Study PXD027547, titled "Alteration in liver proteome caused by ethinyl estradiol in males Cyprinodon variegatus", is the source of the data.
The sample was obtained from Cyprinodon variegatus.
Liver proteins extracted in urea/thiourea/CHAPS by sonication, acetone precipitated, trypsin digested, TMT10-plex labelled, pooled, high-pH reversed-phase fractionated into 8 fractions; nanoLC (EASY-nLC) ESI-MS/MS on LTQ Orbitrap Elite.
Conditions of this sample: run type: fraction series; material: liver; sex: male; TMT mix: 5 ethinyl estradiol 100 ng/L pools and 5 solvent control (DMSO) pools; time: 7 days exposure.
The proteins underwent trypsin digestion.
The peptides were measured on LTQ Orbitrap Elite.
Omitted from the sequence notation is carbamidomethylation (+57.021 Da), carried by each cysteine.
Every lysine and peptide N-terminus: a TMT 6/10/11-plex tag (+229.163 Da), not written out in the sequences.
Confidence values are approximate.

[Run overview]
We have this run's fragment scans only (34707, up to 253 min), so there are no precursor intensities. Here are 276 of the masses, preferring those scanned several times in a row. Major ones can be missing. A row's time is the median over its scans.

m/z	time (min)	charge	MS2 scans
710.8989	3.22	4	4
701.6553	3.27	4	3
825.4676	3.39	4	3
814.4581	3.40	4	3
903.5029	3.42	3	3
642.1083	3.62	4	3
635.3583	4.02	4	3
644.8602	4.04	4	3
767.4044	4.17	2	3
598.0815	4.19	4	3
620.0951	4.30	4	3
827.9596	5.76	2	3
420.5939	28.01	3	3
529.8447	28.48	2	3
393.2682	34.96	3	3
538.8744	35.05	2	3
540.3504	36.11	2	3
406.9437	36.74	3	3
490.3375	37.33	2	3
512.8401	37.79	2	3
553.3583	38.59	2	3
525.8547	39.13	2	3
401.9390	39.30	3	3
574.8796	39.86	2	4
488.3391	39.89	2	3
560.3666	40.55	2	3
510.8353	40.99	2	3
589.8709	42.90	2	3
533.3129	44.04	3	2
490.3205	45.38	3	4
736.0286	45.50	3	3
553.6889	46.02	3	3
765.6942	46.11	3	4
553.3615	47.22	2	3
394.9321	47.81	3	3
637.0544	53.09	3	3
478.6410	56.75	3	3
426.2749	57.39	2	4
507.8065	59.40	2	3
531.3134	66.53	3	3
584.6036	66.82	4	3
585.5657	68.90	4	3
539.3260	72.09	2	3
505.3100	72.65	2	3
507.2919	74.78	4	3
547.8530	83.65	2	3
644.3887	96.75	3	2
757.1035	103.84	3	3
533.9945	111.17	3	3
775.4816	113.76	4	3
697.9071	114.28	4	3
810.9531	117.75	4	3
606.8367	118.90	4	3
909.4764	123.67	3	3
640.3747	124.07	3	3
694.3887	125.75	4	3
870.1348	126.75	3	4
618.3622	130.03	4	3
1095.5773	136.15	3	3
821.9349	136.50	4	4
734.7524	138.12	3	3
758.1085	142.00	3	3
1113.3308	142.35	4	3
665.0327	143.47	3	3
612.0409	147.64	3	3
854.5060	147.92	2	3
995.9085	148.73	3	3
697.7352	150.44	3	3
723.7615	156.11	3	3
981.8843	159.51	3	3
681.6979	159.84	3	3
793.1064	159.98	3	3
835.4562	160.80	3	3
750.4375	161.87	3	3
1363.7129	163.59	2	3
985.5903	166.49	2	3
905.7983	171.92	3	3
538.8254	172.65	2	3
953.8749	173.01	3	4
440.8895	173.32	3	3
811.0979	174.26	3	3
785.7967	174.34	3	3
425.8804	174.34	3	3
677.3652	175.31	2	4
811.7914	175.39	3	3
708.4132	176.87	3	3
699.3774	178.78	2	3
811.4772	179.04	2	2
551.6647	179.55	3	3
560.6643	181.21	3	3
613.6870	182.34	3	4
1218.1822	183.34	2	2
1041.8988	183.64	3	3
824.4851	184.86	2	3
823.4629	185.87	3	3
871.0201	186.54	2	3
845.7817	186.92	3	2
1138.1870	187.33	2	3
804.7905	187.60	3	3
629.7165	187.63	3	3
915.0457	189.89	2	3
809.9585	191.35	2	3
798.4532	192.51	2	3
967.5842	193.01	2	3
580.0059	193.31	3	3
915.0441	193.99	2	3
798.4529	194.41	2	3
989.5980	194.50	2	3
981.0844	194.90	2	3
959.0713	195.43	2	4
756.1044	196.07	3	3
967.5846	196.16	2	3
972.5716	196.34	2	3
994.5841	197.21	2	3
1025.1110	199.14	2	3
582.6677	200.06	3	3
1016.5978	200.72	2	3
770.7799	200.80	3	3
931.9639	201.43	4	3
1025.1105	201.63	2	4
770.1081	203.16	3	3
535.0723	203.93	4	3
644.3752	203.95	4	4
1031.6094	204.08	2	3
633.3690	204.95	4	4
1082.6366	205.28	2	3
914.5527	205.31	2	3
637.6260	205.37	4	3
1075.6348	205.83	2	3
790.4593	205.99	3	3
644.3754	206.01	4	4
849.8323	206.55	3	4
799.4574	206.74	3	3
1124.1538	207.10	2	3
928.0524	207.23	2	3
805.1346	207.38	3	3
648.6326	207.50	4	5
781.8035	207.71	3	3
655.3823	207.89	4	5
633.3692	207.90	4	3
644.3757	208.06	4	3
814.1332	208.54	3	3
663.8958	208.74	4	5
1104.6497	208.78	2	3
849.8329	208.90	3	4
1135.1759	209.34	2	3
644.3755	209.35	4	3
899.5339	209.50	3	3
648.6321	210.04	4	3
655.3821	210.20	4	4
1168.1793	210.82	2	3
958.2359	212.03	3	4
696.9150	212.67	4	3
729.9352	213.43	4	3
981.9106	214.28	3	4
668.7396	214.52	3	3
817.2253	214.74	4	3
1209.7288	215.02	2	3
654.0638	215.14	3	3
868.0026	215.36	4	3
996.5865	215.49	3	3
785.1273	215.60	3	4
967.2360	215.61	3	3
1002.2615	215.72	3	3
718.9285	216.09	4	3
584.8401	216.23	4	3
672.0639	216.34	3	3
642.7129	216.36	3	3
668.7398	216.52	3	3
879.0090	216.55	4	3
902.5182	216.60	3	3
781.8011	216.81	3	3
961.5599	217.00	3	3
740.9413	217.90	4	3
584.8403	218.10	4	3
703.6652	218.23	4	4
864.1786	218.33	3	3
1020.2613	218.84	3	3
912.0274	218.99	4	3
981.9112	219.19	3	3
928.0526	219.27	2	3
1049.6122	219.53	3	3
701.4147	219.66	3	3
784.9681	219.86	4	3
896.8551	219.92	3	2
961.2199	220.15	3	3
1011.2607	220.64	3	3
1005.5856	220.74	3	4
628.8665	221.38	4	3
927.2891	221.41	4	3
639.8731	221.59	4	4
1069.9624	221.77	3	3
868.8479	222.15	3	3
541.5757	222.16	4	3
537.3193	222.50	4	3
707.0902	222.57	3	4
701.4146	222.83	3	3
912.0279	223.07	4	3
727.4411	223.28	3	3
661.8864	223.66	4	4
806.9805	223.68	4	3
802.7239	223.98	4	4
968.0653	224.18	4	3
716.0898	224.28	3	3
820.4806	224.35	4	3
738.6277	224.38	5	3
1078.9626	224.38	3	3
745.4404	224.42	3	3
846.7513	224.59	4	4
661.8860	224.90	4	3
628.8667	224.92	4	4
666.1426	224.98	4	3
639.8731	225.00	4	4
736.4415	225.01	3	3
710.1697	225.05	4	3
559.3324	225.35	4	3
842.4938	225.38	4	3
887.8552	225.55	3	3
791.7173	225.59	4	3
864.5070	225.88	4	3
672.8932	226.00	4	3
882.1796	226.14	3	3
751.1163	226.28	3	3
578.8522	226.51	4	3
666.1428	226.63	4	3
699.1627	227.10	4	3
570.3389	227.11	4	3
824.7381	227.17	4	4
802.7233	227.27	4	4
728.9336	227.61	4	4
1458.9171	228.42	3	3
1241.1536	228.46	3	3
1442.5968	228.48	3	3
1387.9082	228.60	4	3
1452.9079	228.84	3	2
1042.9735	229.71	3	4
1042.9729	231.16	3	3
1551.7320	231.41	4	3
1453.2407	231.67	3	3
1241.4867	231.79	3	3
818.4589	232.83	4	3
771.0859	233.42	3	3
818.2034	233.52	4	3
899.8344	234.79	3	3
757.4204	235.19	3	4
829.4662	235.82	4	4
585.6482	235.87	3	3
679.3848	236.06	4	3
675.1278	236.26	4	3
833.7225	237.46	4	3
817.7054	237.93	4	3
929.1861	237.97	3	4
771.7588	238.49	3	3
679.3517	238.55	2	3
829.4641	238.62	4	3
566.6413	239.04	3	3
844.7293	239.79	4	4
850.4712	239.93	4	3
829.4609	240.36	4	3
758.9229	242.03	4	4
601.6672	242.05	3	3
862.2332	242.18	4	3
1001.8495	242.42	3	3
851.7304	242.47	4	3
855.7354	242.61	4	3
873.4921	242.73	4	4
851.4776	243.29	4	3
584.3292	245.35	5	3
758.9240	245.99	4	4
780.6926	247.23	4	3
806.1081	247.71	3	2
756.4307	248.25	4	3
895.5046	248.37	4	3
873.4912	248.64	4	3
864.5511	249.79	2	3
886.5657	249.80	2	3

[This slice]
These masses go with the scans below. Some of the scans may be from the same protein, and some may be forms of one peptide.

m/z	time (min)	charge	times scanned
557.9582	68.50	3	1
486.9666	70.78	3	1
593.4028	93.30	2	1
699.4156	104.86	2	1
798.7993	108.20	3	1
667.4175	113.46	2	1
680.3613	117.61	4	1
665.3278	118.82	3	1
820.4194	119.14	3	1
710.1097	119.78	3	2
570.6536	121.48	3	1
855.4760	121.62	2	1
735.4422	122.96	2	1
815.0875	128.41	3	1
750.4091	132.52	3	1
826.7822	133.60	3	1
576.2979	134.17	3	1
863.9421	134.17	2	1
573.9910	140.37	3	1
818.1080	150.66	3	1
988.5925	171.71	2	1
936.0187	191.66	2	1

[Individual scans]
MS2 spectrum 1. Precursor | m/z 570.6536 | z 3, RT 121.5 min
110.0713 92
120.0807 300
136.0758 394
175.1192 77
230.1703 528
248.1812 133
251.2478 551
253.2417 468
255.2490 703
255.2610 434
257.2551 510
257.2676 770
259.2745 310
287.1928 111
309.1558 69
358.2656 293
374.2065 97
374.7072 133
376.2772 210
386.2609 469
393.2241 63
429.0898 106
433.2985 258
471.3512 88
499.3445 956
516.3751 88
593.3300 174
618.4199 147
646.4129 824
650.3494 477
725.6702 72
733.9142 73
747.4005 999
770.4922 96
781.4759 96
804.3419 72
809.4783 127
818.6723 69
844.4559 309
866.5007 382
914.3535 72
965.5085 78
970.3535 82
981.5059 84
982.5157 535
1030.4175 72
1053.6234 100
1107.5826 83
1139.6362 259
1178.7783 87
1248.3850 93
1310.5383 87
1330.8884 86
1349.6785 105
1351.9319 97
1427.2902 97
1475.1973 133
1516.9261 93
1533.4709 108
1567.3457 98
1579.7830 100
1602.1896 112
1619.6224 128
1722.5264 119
Fragment annotation:
  376.2772 y(1) +K
  433.2985 y(2) +G
  593.3300 y(3) +C
  650.3494 y(4) +G
  747.4005 y(5) +P
  374.2065 y(5)++
  844.4559 y(6) +P
  287.1928 b(1) +G
  386.2609 b(2) +V
  499.3445 b(3) +L
  646.4129 b(4) +F
  809.4783 b(5) +Y
  866.5007 b(6) +G
  358.2656 a(2)
  471.3512 a(3)
  618.4199 a(4)
  309.1558 internal-GPPG
  120.0807 Imm-F
  136.0758 Imm-Y
  230.1703 tag ion
Possible sequences:
  GVLFYGPPGCGK (very strong, 99%)
From: Transitional endoplasmic reticulum ATPase (A0A3Q2CVW5)

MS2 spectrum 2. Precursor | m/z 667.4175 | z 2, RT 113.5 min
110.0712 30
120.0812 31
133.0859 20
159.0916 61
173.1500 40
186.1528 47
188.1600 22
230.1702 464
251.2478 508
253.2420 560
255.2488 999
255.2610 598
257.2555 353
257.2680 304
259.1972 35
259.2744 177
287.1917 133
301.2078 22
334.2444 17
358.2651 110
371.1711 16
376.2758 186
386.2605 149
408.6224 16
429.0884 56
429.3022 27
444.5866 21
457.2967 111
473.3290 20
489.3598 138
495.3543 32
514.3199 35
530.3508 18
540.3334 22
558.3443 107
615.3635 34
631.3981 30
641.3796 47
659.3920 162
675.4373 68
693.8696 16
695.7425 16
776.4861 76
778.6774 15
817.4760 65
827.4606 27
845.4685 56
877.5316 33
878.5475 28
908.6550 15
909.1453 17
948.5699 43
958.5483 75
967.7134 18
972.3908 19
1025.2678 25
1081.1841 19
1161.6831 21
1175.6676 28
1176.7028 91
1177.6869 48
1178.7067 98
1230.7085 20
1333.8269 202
Fragment annotation:
  376.2758 y(1) +K
  489.3598 y(2) +L
  675.4373 y(3) +W
  776.4861 y(4) +T
  877.5316 y(5) +T
  948.5699 y(6) +A
  287.1917 b(1) +G
  386.2605 b(2) +V
  457.2967 b(3) +A
  558.3443 b(4) +T
  659.3920 b(5) +T
  845.4685 b(6) +W
  958.5483 b(7) +L
  540.3334 b(4)-H2O
  641.3796 b(5)-H2O
  827.4606 b(6)-H2O
  259.1972 a(1)
  358.2651 a(2)
  429.3022 a(3)
  530.3508 a(4)
  631.3981 a(5)
  817.4760 a(6)
  1333.8269 prec
  159.0916 Imm-W
  230.1702 tag ion
Possible sequences:
  GVATTWLK (very strong, 99%)
From: NADPH--cytochrome P450 reductase (POR, A0A3Q2CN51)

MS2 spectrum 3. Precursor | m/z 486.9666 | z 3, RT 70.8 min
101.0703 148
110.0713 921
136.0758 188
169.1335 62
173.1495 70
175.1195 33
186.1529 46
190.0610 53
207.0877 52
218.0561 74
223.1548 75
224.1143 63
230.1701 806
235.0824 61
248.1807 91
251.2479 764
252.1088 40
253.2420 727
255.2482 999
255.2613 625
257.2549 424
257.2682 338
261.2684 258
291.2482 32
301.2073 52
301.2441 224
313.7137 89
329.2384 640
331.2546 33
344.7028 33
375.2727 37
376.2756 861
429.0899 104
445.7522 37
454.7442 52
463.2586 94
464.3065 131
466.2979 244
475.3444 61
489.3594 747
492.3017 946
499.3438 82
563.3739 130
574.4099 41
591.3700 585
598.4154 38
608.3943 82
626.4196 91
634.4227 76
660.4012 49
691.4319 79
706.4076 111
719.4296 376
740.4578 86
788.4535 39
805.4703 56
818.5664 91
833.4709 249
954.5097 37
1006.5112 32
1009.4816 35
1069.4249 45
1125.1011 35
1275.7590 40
Fragment annotation:
  376.2756 y(1) +K
  489.3594 y(2) +L
  626.4196 y(3) +H
  313.7137 y(3)++
  740.4578 y(4) +N
  329.2384 b(1) +V
  492.3017 b(2) +Y
  591.3700 b(3) +V
  719.4296 b(4) +Q
  833.4709 b(5) +N
  301.2441 a(1)
  464.3065 a(2)
  563.3739 a(3)
  691.4319 a(4)
  224.1143 internal-NH-CO
  252.1088 internal-NH
  101.0703 Imm-Q
  110.0713 Imm-H
  136.0758 Imm-Y
  230.1701 tag ion
Possible sequences:
  VYVQNHLK (very strong, 99%)
From: NADPH--cytochrome P450 reductase (POR, A0A3Q2CN51)

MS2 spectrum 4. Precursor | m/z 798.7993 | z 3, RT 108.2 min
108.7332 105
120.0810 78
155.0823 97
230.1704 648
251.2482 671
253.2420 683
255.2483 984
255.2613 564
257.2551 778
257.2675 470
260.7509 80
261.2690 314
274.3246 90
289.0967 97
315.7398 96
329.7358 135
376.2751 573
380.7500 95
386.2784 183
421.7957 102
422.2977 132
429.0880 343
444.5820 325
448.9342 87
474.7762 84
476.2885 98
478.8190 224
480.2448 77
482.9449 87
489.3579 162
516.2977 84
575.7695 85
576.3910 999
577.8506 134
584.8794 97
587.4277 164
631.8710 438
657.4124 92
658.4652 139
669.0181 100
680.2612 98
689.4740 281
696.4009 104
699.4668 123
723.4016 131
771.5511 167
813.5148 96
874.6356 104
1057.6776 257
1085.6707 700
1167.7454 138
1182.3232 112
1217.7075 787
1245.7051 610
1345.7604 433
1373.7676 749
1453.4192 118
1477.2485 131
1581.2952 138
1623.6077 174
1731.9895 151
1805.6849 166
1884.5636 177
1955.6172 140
Fragment annotation:
  376.2751 y(1) +K
  489.3579 y(2) +I
  576.3910 y(3) +S
  689.4740 y(4) +I
  587.4277 b(1) +K
  658.4652 b(2) +A
  329.7358 b(2)++
  771.5511 b(3) +I
  386.2784 b(3)++
  421.7957 b(4)++ +A
  478.8190 b(5)++ +N
  1085.6707 b(6) +E
  1245.7051 b(7) +C
  1373.7676 b(8) +Q
  1057.6776 a(6)
  1217.7075 a(7)
  1345.7604 a(8)
  120.0810 Imm-F
  230.1704 tag ion
Possible sequences:
  KAIANECQANFISIK (very strong, 99%)
From: Transitional endoplasmic reticulum ATPase (A0A3Q2CVW5)

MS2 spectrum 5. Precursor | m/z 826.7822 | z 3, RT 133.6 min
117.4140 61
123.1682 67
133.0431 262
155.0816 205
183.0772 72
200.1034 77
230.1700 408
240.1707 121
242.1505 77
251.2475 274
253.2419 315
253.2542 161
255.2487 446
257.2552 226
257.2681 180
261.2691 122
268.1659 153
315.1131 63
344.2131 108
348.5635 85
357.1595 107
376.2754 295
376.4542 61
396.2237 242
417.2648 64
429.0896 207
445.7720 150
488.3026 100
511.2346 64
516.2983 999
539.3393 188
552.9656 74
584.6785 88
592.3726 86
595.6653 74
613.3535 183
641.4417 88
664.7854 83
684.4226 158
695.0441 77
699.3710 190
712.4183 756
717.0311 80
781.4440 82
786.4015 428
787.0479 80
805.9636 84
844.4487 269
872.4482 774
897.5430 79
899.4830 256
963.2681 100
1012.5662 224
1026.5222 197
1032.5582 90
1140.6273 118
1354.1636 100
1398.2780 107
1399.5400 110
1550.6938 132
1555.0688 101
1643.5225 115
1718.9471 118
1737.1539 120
Fragment annotation:
  376.2754 y(1) +K
  539.3393 y(2) +Y
  699.3710 y(3) +C
  786.4015 y(4) +S
  899.4830 y(5) +L
  1012.5662 y(6) +I
  1140.6273 y(7) +Q
  344.2131 b(1) +N
  516.2983 b(3) +TA
  613.3535 b(4) +P
  712.4183 b(5) +V
  872.4482 b(6) +C
  1026.5222 b(8) +PG
  417.2648 a(2)
  488.3026 a(3)
  684.4226 a(5)
  844.4487 a(6)
  155.0816 internal-PG
  200.1034 internal-QA
  242.1505 internal-LQ
  268.1659 internal-APV
  315.1131 internal-CPG
  357.1595 internal-PVC
  396.2237 internal-PGLQ
  511.2346 internal-PVCPG
  133.0431 Imm-C(cam)
  230.1700 tag ion
Possible sequences:
  NTAPVCPGLQAQILSCYK (very strong, 99%)
From: MICOS complex subunit mic25a-like (A0A3Q2CT32)

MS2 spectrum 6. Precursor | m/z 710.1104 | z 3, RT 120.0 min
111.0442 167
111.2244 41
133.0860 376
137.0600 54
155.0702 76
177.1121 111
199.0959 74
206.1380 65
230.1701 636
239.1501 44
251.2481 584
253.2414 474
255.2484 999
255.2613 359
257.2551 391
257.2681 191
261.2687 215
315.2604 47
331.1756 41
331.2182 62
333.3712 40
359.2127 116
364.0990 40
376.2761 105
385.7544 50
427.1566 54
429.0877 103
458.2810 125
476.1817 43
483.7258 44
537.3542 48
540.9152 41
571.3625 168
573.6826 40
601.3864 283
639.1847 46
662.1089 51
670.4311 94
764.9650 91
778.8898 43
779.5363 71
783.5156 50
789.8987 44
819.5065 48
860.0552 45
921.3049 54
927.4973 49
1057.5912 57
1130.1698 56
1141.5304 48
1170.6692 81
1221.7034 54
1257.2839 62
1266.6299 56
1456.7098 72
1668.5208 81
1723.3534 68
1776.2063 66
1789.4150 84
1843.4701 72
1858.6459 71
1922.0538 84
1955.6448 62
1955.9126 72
Fragment annotation:
  376.2761 y(1) +K
  601.3864 y(3) +PQ
  359.2127 b(1) +E
  458.2810 b(2) +V
  571.3625 b(3) +L
  670.4311 b(4) +V
  783.5156 b(5) +L
  1057.5912 b(7) +CN
  1170.6692 b(8) +L
  331.2182 a(1)
  230.1701 tag ion
Possible sequences:
  EVLVLCNLKPQK (strong, 90%)
From: Tyrosine--tRNA ligase (A0A3Q2FZ91)

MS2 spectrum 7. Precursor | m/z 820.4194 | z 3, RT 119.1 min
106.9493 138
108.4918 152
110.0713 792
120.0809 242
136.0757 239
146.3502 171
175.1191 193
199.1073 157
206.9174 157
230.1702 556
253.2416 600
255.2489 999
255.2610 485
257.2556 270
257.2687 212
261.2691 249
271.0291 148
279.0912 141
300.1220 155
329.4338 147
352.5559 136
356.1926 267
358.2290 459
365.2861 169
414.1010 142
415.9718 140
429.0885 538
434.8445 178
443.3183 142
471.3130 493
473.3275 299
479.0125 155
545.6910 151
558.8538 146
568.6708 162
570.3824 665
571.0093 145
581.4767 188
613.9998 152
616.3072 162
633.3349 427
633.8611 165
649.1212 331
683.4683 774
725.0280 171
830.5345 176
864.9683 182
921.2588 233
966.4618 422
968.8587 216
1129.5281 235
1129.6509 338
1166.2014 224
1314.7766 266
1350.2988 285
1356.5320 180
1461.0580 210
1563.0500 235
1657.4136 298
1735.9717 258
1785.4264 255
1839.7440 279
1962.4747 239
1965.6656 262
Fragment annotation:
  175.1191 y(1) +R
  633.3349 y(5)
  358.2290 b(1) +Q
  471.3130 b(2) +L
  570.3824 b(3) +V
  683.4683 b(4) +I
  830.5345 b(5) +F
  1129.6509 b(8) +QGN
  633.8611 b(9)++ +H
  356.1926 y(3)-NH3
  616.3072 y(5)-NH3
  1129.5281 y(9)-CH4SO
  443.3183 a(2)
  110.0713 Imm-H
  120.0809 Imm-F
  136.0757 Imm-Y
  230.1702 tag ion
Possible sequences:
  QLVIFQGNHYM[Oxidation]YSPYPTR (very strong, 99%)
From: Dolichyl-diphosphooligosaccharide--protein glycosyltransferase subunit 1 (A0A3Q2GGC5)

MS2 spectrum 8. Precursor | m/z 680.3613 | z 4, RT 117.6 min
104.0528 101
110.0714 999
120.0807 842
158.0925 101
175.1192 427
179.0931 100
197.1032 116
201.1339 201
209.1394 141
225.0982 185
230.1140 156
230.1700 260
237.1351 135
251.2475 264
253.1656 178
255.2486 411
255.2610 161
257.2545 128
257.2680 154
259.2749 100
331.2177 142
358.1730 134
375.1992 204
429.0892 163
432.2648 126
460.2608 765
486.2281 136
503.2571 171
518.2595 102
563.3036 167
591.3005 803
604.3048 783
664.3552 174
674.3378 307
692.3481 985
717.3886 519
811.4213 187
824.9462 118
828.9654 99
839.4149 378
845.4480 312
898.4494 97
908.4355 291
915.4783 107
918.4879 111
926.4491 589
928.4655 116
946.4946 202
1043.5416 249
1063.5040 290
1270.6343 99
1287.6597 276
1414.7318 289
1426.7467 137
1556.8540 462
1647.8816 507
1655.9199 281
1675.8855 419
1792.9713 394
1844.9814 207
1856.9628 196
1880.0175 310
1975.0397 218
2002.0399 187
Fragment annotation:
  175.1192 y(1) +R
  375.1992 y(3) +AE
  503.2571 y(4) +Q
  604.3048 y(5) +T
  717.3886 y(6) +I
  845.4480 y(7) +Q
  946.4946 y(8) +T
  1043.5416 y(9) +P
  1287.6597 y(11) +PF
  1556.8540 y(13) +LR
  1655.9199 y(14) +V
  1792.9713 y(15) +H
  1880.0175 y(16) +S
  331.2177 b(1) +T
  460.2608 b(2) +E
  591.3005 b(3) +M
  692.3481 b(4) +T
  839.4149 b(5) +F
  926.4491 b(6) +S
  1063.5040 b(7) +H
  1675.8855 b(12)
  2002.0399 b(15) +PTQ
  158.0925 y(1)-NH3
  358.1730 y(3)-NH3
  486.2281 y(4)-NH3
  1270.6343 y(11)-NH3
  1426.7467 y(12)-NH3
  674.3378 b(4)-H2O
  908.4355 b(6)-H2O
  1414.7318 b(10)-NH3
  1856.9628 b(14)-NH3
  432.2648 a(2)
  563.3036 a(3)
  664.3552 a(4)
  811.4213 a(5)
  898.4494 a(6)
  1647.8816 a(12)
  197.1032 internal-SH-CO
  209.1394 internal-HV-CO
  225.0982 internal-SH
  230.1140 internal-TQ
  237.1351 internal-HV
  104.0528 Imm-M
  110.0714 Imm-H
  120.0807 Imm-F
  230.1700 tag ion
Possible sequences:
  TEMTFSHVLRPFPTQITQAER (very strong, 99%)
From: Dolichyl-diphosphooligosaccharide--protein glycosyltransferase subunit 1 (A0A3Q2GGC5)

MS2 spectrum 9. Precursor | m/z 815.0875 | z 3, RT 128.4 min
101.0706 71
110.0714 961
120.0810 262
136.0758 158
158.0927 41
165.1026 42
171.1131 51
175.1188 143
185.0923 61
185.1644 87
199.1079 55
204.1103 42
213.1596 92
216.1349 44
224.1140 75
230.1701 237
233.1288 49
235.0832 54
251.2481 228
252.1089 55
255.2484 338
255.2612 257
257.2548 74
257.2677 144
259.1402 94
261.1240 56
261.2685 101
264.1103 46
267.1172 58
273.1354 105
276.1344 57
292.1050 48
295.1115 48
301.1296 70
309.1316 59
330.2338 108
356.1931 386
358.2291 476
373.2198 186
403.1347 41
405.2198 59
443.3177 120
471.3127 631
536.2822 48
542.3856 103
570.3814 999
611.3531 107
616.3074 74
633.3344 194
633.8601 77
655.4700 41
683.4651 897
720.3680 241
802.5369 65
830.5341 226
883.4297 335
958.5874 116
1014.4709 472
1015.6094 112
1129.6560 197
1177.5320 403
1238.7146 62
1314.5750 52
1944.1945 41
Relative to scan 7, the neutral mass is about 16.00 Da lighter. Shared peaks include scan 7's b(2), b(3), b(4), b(5), b(8), b(9)++, y(1) and y(5).
Fragment annotation:
  175.1188 y(1) +R
  373.2198 y(3) +PT
  536.2822 y(4) +Y
  633.3344 y(5) +P
  720.3680 y(6) +S
  883.4297 y(7) +Y
  1014.4709 y(8) +M
  1177.5320 y(9) +Y
  358.2291 b(1) +Q
  471.3127 b(2) +L
  570.3814 b(3) +V
  683.4651 b(4) +I
  830.5341 b(5) +F
  958.5874 b(6) +Q
  1015.6094 b(7) +G
  1129.6560 b(8) +N
  633.8601 b(9)++ +H
  158.0927 y(1)-NH3
  259.1402 y(2)-NH3
  356.1931 y(3)-NH3
  616.3074 y(5)-NH3
  330.2338 a(1)
  443.3177 a(2)
  542.3856 a(3)
  655.4700 a(4)
  802.5369 a(5)
  171.1131 internal-PT-CO
  185.0923 internal-SP
  185.1644 internal-LV-CO
  199.1079 internal-PT
  213.1596 internal-LV
  224.1140 internal-NH-CO
  233.1288 internal-PY-CO
  252.1089 internal-NH
  261.1240 internal-PY
  267.1172 internal-YM-CO
  273.1354 internal-HY-CO
  276.1344 internal-FQ
  295.1115 internal-YM
  301.1296 internal-HY
  309.1316 internal-GNH
  101.0706 Imm-Q
  110.0714 Imm-H
  120.0810 Imm-F
  136.0758 Imm-Y
  230.1701 tag ion
Possible sequences:
  QLVIFQGNHYMYSPYPTR (very strong, 99%)
From: Dolichyl-diphosphooligosaccharide--protein glycosyltransferase subunit 1 (A0A3Q2GGC5)

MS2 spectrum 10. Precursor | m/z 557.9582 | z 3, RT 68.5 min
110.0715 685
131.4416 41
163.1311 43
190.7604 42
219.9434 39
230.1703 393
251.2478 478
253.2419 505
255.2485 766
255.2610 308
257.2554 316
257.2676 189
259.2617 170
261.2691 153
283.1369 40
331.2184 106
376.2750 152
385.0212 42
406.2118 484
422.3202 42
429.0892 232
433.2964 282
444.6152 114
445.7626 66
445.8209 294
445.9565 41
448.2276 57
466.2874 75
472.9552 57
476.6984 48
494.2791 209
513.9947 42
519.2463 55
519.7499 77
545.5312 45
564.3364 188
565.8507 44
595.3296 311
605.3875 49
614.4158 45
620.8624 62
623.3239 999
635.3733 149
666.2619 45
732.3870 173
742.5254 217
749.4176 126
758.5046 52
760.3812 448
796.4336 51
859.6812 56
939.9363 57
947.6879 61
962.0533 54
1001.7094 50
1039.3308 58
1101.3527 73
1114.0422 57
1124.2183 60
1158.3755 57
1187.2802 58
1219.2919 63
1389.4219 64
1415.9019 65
Fragment annotation:
  376.2750 y(1) +K
  433.2964 y(2) +G
  564.3364 y(3) +M
  635.3733 y(4) +A
  749.4176 y(5) +N
  331.2184 b(1) +T
  494.2791 b(2) +Y
  623.3239 b(3) +E
  760.3812 b(4) +H
  519.2463 b(6)++ +YN
  732.3870 y(5)-NH3
  448.2276 y(6)-NH3++
  466.2874 a(2)
  595.3296 a(3)
  110.0715 Imm-H
  230.1703 tag ion
Possible sequences:
  TYEHYNAMGK (very strong, 99%)
From: NADPH--cytochrome P450 reductase (POR, A0A3Q2CN51)

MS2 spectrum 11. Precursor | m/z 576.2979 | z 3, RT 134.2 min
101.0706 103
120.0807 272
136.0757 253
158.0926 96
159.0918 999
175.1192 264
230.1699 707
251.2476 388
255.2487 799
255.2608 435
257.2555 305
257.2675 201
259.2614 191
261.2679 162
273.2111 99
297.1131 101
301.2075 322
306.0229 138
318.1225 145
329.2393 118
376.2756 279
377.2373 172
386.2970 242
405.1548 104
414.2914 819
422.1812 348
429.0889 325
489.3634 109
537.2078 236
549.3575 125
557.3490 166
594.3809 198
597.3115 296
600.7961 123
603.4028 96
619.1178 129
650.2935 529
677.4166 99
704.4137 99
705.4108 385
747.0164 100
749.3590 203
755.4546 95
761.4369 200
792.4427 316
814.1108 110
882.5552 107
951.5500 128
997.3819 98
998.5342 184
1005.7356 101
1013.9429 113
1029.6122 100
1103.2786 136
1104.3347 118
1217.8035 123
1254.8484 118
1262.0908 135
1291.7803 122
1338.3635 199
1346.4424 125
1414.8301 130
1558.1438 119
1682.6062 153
Fragment annotation:
  175.1192 y(1) +R
  422.1812 y(3) +SC
  537.2078 y(4) +D
  650.2935 y(5) +L
  749.3590 y(6) +V
  301.2075 b(1) +A
  414.2914 b(2) +L
  705.4108 b(4) +YQ
  792.4427 b(5) +S
  158.0926 y(1)-NH3
  318.1225 y(2)-NH3
  405.1548 y(3)-NH3
  273.2111 a(1)
  386.2970 a(2)
  549.3575 a(3)
  677.4166 a(4)
  101.0706 Imm-Q
  136.0757 Imm-Y
  159.0918 Imm-W
  230.1699 tag ion
Possible sequences:
  ALYQSWVLDSCR (very strong, 99%)
From: NADPH--cytochrome P450 reductase (POR, A0A3Q2CN51)

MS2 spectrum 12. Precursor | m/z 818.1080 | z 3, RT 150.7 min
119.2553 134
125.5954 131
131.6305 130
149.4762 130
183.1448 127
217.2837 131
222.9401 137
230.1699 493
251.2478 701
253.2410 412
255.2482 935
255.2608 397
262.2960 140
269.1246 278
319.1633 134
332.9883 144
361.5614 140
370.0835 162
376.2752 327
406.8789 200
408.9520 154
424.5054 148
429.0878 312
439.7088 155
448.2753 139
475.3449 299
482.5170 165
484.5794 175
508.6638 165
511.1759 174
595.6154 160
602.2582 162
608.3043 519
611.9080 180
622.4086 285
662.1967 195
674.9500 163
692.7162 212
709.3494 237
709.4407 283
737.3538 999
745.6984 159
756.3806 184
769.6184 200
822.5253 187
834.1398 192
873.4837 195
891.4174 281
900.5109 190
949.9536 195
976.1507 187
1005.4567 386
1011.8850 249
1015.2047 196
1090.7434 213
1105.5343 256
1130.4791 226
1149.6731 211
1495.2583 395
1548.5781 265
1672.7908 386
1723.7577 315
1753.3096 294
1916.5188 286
Fragment annotation:
  376.2752 y(1) +K
  475.3449 y(2) +V
  622.4086 y(3) +F
  709.4407 y(4) +S
  822.5253 y(5) +L
  448.2753 b(2) +AF
  608.3043 b(3) +C
  737.3538 b(4) +E
  891.4174 b(6) +PG
  1005.4567 b(7) +N
  709.3494 a(4)
  269.1246 internal-PGN
  230.1699 tag ion
Possible sequences:
  AFCEPGNIQNNGVLSFVK (very strong, 99%)
From: Tyrosine--tRNA ligase (A0A3Q2FZ91)

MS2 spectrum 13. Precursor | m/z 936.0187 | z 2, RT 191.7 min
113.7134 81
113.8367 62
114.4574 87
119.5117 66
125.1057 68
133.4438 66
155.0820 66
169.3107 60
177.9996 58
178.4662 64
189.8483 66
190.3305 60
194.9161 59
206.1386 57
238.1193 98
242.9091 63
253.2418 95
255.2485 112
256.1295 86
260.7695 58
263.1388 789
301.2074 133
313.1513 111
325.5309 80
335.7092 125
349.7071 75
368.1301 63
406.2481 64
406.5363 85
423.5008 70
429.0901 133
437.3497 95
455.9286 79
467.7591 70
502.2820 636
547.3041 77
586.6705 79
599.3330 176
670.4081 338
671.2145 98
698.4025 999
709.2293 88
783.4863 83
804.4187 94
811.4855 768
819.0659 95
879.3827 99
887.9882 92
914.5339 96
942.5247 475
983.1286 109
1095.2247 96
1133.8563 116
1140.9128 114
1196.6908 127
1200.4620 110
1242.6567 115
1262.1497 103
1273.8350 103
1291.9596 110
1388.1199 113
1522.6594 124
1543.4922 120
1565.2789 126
Fragment annotation:
  263.1388 y(2) +PF
  301.2074 b(1) +A
  502.2820 b(3) +SN
  599.3330 b(4) +P
  698.4025 b(5) +V
  811.4855 b(6) +I
  942.5247 b(7) +M
  670.4081 a(5)
  783.4863 a(6)
  914.5339 a(7)
  155.0820 internal-GP
  238.1193 internal-PGT-H2O
  256.1295 internal-PGT
  313.1513 internal-GPGT
Possible sequences:
  ASNPVIMIGPGTGIAPF (strong, 85%)
From: NADPH--cytochrome P450 reductase (POR, A0A3Q2CN51)

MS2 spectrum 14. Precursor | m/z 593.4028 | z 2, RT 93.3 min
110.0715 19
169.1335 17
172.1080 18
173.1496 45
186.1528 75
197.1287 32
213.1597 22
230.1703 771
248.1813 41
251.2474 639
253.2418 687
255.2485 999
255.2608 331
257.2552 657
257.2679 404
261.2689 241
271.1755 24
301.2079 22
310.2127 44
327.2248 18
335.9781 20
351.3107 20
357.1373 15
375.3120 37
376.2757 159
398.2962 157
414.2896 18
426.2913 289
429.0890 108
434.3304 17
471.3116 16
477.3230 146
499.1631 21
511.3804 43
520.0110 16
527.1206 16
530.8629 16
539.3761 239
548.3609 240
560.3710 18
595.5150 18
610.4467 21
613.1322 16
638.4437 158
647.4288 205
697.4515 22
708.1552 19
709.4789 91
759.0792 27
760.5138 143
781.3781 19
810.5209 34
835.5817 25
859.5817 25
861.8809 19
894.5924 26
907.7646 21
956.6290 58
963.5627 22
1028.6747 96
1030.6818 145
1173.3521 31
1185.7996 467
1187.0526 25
Fragment annotation:
  376.2757 y(1) +K
  477.3230 y(2) +T
  548.3609 y(3) +A
  647.4288 y(4) +V
  760.5138 y(5) +L
  859.5817 y(6) +V
  327.2248 b(1) +P
  426.2913 b(2) +V
  539.3761 b(3) +L
  638.4437 b(4) +V
  709.4789 b(5) +A
  810.5209 b(6) +T
  398.2962 a(2)
  511.3804 a(3)
  610.4467 a(4)
  1185.7996 prec
  230.1703 tag ion
Possible sequences:
  PVLVATK (very strong, 99%)
From: Dolichyl-diphosphooligosaccharide--protein glycosyltransferase subunit 1 (A0A3Q2GGC5)

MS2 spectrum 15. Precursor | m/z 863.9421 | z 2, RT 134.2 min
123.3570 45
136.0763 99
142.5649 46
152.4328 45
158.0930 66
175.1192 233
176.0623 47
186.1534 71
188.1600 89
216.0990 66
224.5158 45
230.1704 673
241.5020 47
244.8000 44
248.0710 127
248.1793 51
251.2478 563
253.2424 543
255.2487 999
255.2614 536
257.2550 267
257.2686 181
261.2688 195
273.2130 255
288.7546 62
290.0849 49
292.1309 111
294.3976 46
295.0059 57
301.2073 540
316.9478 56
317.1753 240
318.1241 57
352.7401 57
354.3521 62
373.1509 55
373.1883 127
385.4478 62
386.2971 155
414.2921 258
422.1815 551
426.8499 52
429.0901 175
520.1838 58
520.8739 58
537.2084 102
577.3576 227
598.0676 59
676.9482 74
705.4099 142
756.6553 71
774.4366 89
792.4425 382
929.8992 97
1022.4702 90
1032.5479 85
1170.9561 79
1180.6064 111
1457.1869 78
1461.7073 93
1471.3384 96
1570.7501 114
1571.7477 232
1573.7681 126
Same neutral mass as scan 11, at another charge and at about the same time. Shared peaks include that scan's b(1), b(2), b(4), b(5), y(1), y(3) and y(4).
Fragment annotation:
  175.1192 y(1) +R
  422.1815 y(3) +SC
  537.2084 y(4) +D
  1022.4702 y(8)
  301.2073 b(1) +A
  414.2921 b(2) +L
  577.3576 b(3) +Y
  705.4099 b(4) +Q
  792.4425 b(5) +S
  158.0930 y(1)-NH3
  318.1241 y(2)-NH3
  520.1838 y(4)-NH3
  774.4366 b(5)-H2O
  273.2130 a(1)
  386.2971 a(2)
  373.1883 internal-SWV
  136.0763 Imm-Y
  230.1704 tag ion
Possible sequences:
  ALYQSWVLDSCR (very strong, 99%)
From: NADPH--cytochrome P450 reductase (POR, A0A3Q2CN51)

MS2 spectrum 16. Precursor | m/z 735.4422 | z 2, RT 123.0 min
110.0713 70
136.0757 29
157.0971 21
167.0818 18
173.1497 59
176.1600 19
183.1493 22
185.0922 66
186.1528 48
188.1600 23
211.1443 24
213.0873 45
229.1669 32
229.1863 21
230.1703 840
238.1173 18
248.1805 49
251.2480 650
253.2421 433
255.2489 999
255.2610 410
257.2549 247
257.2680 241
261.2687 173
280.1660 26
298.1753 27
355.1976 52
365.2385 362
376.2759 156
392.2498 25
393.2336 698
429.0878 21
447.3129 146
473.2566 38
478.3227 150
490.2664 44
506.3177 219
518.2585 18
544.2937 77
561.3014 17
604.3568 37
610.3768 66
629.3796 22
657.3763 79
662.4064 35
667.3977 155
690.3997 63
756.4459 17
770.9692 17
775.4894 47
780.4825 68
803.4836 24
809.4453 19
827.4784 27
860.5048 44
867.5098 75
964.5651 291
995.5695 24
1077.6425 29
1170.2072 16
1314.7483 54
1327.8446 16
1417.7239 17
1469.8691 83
Fragment annotation:
  376.2759 y(1) +K
  447.3129 y(2) +A
  610.3768 y(3) +Y
  667.3977 y(4) +G
  780.4825 y(5) +L
  867.5098 y(6) +S
  964.5651 y(7) +P
  1077.6425 y(8) +L
  393.2336 b(1) +Y
  506.3177 b(2) +L
  690.3997 b(4) +PS
  803.4836 b(5) +L
  860.5048 b(6) +G
  365.2385 a(1)
  478.3227 a(2)
  662.4064 a(4)
  775.4894 a(5)
  1469.8691 prec
  280.1660 internal-LPS-H2O
  298.1753 internal-LPS
  355.1976 internal-PSLG
  518.2585 internal-PSLGY
  136.0757 Imm-Y
  230.1703 tag ion
Possible sequences:
  YLPSLGYAK (very strong, 99%)
From: Tyrosine--tRNA ligase (A0A3Q2FZ91)

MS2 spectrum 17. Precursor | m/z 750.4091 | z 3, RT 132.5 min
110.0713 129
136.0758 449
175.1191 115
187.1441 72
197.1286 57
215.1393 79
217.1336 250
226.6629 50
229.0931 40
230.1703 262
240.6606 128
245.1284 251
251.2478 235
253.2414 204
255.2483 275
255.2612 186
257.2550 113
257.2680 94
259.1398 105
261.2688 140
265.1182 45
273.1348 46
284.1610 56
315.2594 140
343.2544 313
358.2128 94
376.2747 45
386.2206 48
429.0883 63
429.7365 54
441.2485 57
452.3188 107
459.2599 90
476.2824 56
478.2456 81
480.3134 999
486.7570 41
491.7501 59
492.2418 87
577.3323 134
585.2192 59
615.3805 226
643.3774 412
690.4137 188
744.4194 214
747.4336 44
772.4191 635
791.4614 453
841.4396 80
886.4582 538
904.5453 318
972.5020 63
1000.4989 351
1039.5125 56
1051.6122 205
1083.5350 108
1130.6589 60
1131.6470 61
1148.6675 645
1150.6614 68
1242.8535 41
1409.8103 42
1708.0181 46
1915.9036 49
Fragment annotation:
  175.1191 y(1) +R
  476.2824 y(4) +SIT
  577.3323 y(5) +T
  690.4137 y(6) +I
  791.4614 y(7) +T
  904.5453 y(8) +L
  1051.6122 y(9) +F
  1148.6675 y(10) +P
  343.2544 b(1) +I
  480.3134 b(2) +H
  240.6606 b(2)++
  643.3774 b(3) +Y
  772.4191 b(4) +E
  886.4582 b(5) +N
  1000.4989 b(6) +N
  259.1398 y(2)-NH3
  459.2599 y(4)-NH3
  1130.6589 y(10)-H2O
  1131.6470 y(10)-NH3
  491.7501 b(6)-H2O++
  492.2418 b(6)-NH3++
  1083.5350 b(7)-H2O
  315.2594 a(1)
  452.3188 a(2)
  615.3805 a(3)
  744.4194 a(4)
  187.1441 internal-LT-CO
  197.1286 internal-LT-H2O
  215.1393 internal-LT
  217.1336 internal-PF-CO
  229.0931 internal-NN
  245.1284 internal-PF
  358.2128 internal-PFL
  110.0713 Imm-H
  136.0758 Imm-Y
  230.1703 tag ion
Possible sequences:
  IHYENNTPFLTITSITR (very strong, 99%)
From: Dolichyl-diphosphooligosaccharide--protein glycosyltransferase subunit 1 (A0A3Q2GGC5)

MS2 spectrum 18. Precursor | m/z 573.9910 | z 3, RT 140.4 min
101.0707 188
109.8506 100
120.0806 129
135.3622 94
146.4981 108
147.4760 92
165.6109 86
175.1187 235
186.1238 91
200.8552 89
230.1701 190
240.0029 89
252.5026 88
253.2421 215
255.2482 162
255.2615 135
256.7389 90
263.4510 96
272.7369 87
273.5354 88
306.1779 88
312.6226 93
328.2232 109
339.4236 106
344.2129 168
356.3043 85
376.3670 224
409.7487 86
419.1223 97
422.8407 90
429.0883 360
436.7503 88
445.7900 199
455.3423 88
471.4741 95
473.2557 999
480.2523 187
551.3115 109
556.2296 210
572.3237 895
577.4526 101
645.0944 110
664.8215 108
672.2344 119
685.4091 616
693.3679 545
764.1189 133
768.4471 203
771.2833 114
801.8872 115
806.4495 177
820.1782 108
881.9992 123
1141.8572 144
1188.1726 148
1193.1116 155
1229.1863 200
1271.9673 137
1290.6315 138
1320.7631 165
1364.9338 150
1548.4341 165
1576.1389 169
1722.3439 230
Fragment annotation:
  175.1187 y(1) +R
  480.2523 y(4) +AFS
  693.3679 y(6) +NV
  806.4495 y(7) +L
  344.2129 b(1) +N
  473.2557 b(2) +E
  572.3237 b(3) +V
  685.4091 b(4) +L
  768.4471 b(5)-H2O
  101.0707 Imm-Q
  120.0806 Imm-F
  230.1701 tag ion
Possible sequences:
  NEVLTQLNVAFSR (very strong, 99%)
From: NADPH--cytochrome P450 reductase (POR, A0A3Q2CN51)

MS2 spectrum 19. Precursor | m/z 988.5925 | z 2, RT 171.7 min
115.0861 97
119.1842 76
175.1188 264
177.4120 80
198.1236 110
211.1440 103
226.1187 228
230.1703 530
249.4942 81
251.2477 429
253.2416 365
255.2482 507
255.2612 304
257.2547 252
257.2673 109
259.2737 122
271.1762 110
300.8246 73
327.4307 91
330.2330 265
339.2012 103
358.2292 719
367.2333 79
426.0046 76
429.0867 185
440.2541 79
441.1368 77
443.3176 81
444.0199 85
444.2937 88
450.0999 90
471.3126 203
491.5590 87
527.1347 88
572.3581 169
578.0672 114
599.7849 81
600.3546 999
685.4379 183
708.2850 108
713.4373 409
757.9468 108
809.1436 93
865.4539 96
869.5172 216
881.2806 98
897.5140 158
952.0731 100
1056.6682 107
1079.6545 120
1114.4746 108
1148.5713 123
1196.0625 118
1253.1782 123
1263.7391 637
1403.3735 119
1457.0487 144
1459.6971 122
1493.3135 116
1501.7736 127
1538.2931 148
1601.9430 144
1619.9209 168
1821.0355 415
Fragment annotation:
  175.1188 y(1) +R
  444.2937 y(4) +GVL
  869.5172 y(8)
  1079.6545 y(10) +PL
  1263.7391 y(12) +PS
  358.2292 b(1) +Q
  471.3126 b(2) +L
  600.3546 b(3) +E
  713.4373 b(4) +L
  897.5140 b(6) +PS
  271.1762 y(2)-NH3
  330.2330 a(1)
  443.3176 a(2)
  572.3581 a(3)
  339.2012 internal-LPQ
  230.1703 tag ion
Possible sequences:
  QLELPSPLPQLSGVLR (very strong, 99%)
From: Alpha-N-acetylglucosaminidase (A0A3Q2FPF7)

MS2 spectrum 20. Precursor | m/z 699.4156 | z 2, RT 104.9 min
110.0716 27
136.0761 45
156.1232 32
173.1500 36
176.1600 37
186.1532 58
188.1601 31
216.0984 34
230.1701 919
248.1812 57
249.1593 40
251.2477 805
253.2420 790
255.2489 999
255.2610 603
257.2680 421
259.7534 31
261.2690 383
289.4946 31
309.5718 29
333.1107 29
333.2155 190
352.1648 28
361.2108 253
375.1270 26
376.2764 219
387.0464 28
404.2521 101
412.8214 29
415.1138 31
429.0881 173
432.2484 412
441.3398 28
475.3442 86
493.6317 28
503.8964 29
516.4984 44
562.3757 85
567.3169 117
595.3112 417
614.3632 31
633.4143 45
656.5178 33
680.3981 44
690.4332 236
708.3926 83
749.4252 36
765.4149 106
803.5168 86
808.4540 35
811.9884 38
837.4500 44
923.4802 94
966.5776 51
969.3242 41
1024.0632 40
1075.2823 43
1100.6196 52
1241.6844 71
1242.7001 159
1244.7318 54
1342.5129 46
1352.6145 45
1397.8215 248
Fragment annotation:
  376.2764 y(1) +K
  475.3442 y(2) +V
  562.3757 y(3) +S
  633.4143 y(4) +A
  690.4332 y(5) +G
  803.5168 y(6) +I
  966.5776 y(7) +Y
  361.2108 b(1) +M
  432.2484 b(2) +A
  595.3112 b(3) +Y
  708.3926 b(4) +I
  765.4149 b(5) +G
  923.4802 b(7) +AS
  333.2155 a(1)
  404.2521 a(2)
  567.3169 a(3)
  680.3981 a(4)
  1397.8215 prec
  216.0984 internal-GAS
  136.0761 Imm-Y
  230.1701 tag ion
Possible sequences:
  MAYIGASVK (very strong, 99%)
From: Dolichyl-diphosphooligosaccharide--protein glycosyltransferase subunit 1 (A0A3Q2GGC5)

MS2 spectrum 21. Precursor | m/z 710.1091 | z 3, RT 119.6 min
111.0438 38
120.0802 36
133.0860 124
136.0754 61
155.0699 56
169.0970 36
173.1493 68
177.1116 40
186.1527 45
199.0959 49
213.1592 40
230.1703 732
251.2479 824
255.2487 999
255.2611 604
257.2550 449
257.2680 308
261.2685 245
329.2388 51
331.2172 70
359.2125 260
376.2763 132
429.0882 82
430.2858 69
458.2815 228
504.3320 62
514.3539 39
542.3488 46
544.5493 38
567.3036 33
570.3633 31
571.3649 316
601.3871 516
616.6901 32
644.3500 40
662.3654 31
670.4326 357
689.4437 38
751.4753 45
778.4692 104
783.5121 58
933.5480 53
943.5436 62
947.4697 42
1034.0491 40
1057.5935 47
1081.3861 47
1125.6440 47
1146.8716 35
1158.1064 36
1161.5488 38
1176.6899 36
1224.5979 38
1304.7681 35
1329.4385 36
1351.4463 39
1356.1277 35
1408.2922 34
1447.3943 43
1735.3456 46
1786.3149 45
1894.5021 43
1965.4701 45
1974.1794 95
Same precursor as scan 6 and at about the same time. The peaks in common include scan 6's b(1), b(2), b(3), b(4), b(5), b(7), y(1) and y(3).
Fragment annotation:
  376.2763 y(1) +K
  504.3320 y(2) +Q
  601.3871 y(3) +P
  359.2125 b(1) +E
  458.2815 b(2) +V
  571.3649 b(3) +L
  670.4326 b(4) +V
  783.5121 b(5) +L
  943.5436 b(6) +C
  1057.5935 b(7) +N
  331.2172 a(1)
  430.2858 a(2)
  230.1703 tag ion
Possible sequences:
  EVLVLCNLKPQK (very strong, 99%)
From: Tyrosine--tRNA ligase (A0A3Q2FZ91)

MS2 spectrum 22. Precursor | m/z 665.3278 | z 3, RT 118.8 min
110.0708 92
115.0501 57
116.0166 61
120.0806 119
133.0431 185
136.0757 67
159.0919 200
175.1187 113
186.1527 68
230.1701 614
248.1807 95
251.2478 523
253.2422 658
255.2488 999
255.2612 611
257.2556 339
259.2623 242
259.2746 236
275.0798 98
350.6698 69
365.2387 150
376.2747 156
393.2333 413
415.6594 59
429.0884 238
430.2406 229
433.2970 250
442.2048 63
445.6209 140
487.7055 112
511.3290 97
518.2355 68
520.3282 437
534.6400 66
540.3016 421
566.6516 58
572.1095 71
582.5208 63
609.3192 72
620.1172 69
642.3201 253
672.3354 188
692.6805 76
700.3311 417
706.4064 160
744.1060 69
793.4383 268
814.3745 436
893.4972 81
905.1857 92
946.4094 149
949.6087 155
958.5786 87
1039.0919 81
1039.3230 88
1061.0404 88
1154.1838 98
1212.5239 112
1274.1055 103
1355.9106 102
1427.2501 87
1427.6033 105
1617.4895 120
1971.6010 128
Fragment annotation:
  376.2747 y(1) +K
  433.2970 y(2) +G
  520.3282 y(3) +S
  706.4064 y(4) +W
  793.4383 y(5) +S
  393.2333 b(1) +Y
  540.3016 b(2) +F
  700.3311 b(3) +C
  814.3745 b(4) +N
  365.2387 a(1)
  672.3354 a(3)
  120.0806 Imm-F
  133.0431 Imm-C(cam)
  136.0757 Imm-Y
  159.0919 Imm-W
  230.1701 tag ion
Possible sequences:
  YFCNCQVSWSGK (very strong, 99%)
From: Alpha-N-acetylglucosaminidase (A0A3Q2FPF7)

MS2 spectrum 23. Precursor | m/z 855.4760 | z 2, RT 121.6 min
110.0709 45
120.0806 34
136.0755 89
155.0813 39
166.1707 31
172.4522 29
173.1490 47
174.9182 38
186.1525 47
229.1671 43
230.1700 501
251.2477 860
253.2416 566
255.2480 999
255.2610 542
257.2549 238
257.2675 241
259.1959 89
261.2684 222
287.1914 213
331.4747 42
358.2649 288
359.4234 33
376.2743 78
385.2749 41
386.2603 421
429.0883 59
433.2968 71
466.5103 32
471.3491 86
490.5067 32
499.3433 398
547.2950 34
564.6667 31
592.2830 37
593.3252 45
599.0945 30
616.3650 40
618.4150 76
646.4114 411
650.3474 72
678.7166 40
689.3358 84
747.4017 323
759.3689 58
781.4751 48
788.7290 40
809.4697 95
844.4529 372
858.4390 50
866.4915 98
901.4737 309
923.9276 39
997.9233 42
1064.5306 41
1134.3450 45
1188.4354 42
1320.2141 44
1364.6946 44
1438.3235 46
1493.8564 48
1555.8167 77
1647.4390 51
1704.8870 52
Same neutral mass as scan 1, at another charge and at about the same time. Recurring here: scan 1's b(5), b(6), y(1), y(2), y(3), y(4), y(5) and y(6).
Fragment annotation:
  376.2743 y(1) +K
  433.2968 y(2) +G
  593.3252 y(3) +C
  650.3474 y(4) +G
  747.4017 y(5) +P
  844.4529 y(6) +P
  901.4737 y(7) +G
  1064.5306 y(8) +Y
  287.1914 b(1) +G
  386.2603 b(2) +V
  499.3433 b(3) +L
  646.4114 b(4) +F
  809.4697 b(5) +Y
  866.4915 b(6) +G
  259.1959 a(1)
  358.2649 a(2)
  471.3491 a(3)
  618.4150 a(4)
  781.4751 a(5)
  120.0806 Imm-F
  136.0755 Imm-Y
  230.1700 tag ion
Possible sequences:
  GVLFYGPPGCGK (very strong, 99%)
From: Transitional endoplasmic reticulum ATPase (A0A3Q2CVW5)

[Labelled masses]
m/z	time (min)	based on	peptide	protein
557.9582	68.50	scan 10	TYEHYNAMGK	POR
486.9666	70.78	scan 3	VYVQNHLK	POR
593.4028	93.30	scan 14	PVLVATK	Dolichyl-diphosphooligosaccharide--protein glycosyltransferase subunit 1 (A0A3Q2GGC5)
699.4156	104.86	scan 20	MAYIGASVK	Dolichyl-diphosphooligosaccharide--protein glycosyltransferase subunit 1 (A0A3Q2GGC5)
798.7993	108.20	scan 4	KAIANECQANFISIK	Transitional endoplasmic reticulum ATPase (A0A3Q2CVW5)
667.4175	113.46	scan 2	GVATTWLK	POR
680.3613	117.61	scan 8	TEMTFSHVLRPFPTQITQAER	Dolichyl-diphosphooligosaccharide--protein glycosyltransferase subunit 1 (A0A3Q2GGC5)
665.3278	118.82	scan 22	YFCNCQVSWSGK	Alpha-N-acetylglucosaminidase (A0A3Q2FPF7)
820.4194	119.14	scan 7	QLVIFQGNHYM[Oxidation]YSPYPTR	Dolichyl-diphosphooligosaccharide--protein glycosyltransferase subunit 1 (A0A3Q2GGC5)
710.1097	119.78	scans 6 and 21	EVLVLCNLKPQK	Tyrosine--tRNA ligase (A0A3Q2FZ91)
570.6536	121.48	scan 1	GVLFYGPPGCGK	Transitional endoplasmic reticulum ATPase (A0A3Q2CVW5)
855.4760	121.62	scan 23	GVLFYGPPGCGK	Transitional endoplasmic reticulum ATPase (A0A3Q2CVW5)
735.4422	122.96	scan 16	YLPSLGYAK	Tyrosine--tRNA ligase (A0A3Q2FZ91)
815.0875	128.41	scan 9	QLVIFQGNHYMYSPYPTR	Dolichyl-diphosphooligosaccharide--protein glycosyltransferase subunit 1 (A0A3Q2GGC5)
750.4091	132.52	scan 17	IHYENNTPFLTITSITR	Dolichyl-diphosphooligosaccharide--protein glycosyltransferase subunit 1 (A0A3Q2GGC5)
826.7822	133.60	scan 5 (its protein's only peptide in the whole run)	NTAPVCPGLQAQILSCYK	MICOS complex subunit mic25a-like (A0A3Q2CT32) (rests on one peptide)
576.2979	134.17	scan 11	ALYQSWVLDSCR	POR
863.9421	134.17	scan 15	ALYQSWVLDSCR	POR
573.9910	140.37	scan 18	NEVLTQLNVAFSR	POR
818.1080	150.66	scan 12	AFCEPGNIQNNGVLSFVK	Tyrosine--tRNA ligase (A0A3Q2FZ91)
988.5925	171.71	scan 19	QLELPSPLPQLSGVLR	Alpha-N-acetylglucosaminidase (A0A3Q2FPF7)
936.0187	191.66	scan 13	ASNPVIMIGPGTGIAPF	POR

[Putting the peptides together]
- Scans 1, 4 and 23: 2 peptides of Transitional endoplasmic reticulum ATPase (A0A3Q2CVW5). These scans cover residues 513-524 and 529-543 of its 806 residues.
- Scans 2, 3, 10, 11, 13, 15 and 18: 6 peptides of NADPH--cytochrome P450 reductase (POR, A0A3Q2CN51). These scans cover residues 178-187, 415-426, 489-496, 522-538, 583-595 and 601-608 of its 676 residues.
- Scans 6, 12, 16 and 21: 3 peptides of Tyrosine--tRNA ligase (A0A3Q2FZ91). These scans cover residues 198-206, 248-265 and 420-431 of its 529 residues.
- Scans 7, 8, 9, 14, 17 and 20: 5 peptides of Dolichyl-diphosphooligosaccharide--protein glycosyltransferase subunit 1 (A0A3Q2GGC5). These scans cover residues 74-82, 124-162, 209-225 and 400-406 of its 600 residues.
- Scans 19 and 22: 2 peptides of Alpha-N-acetylglucosaminidase (A0A3Q2FPF7). These scans cover residues 104-131 of its 777 residues.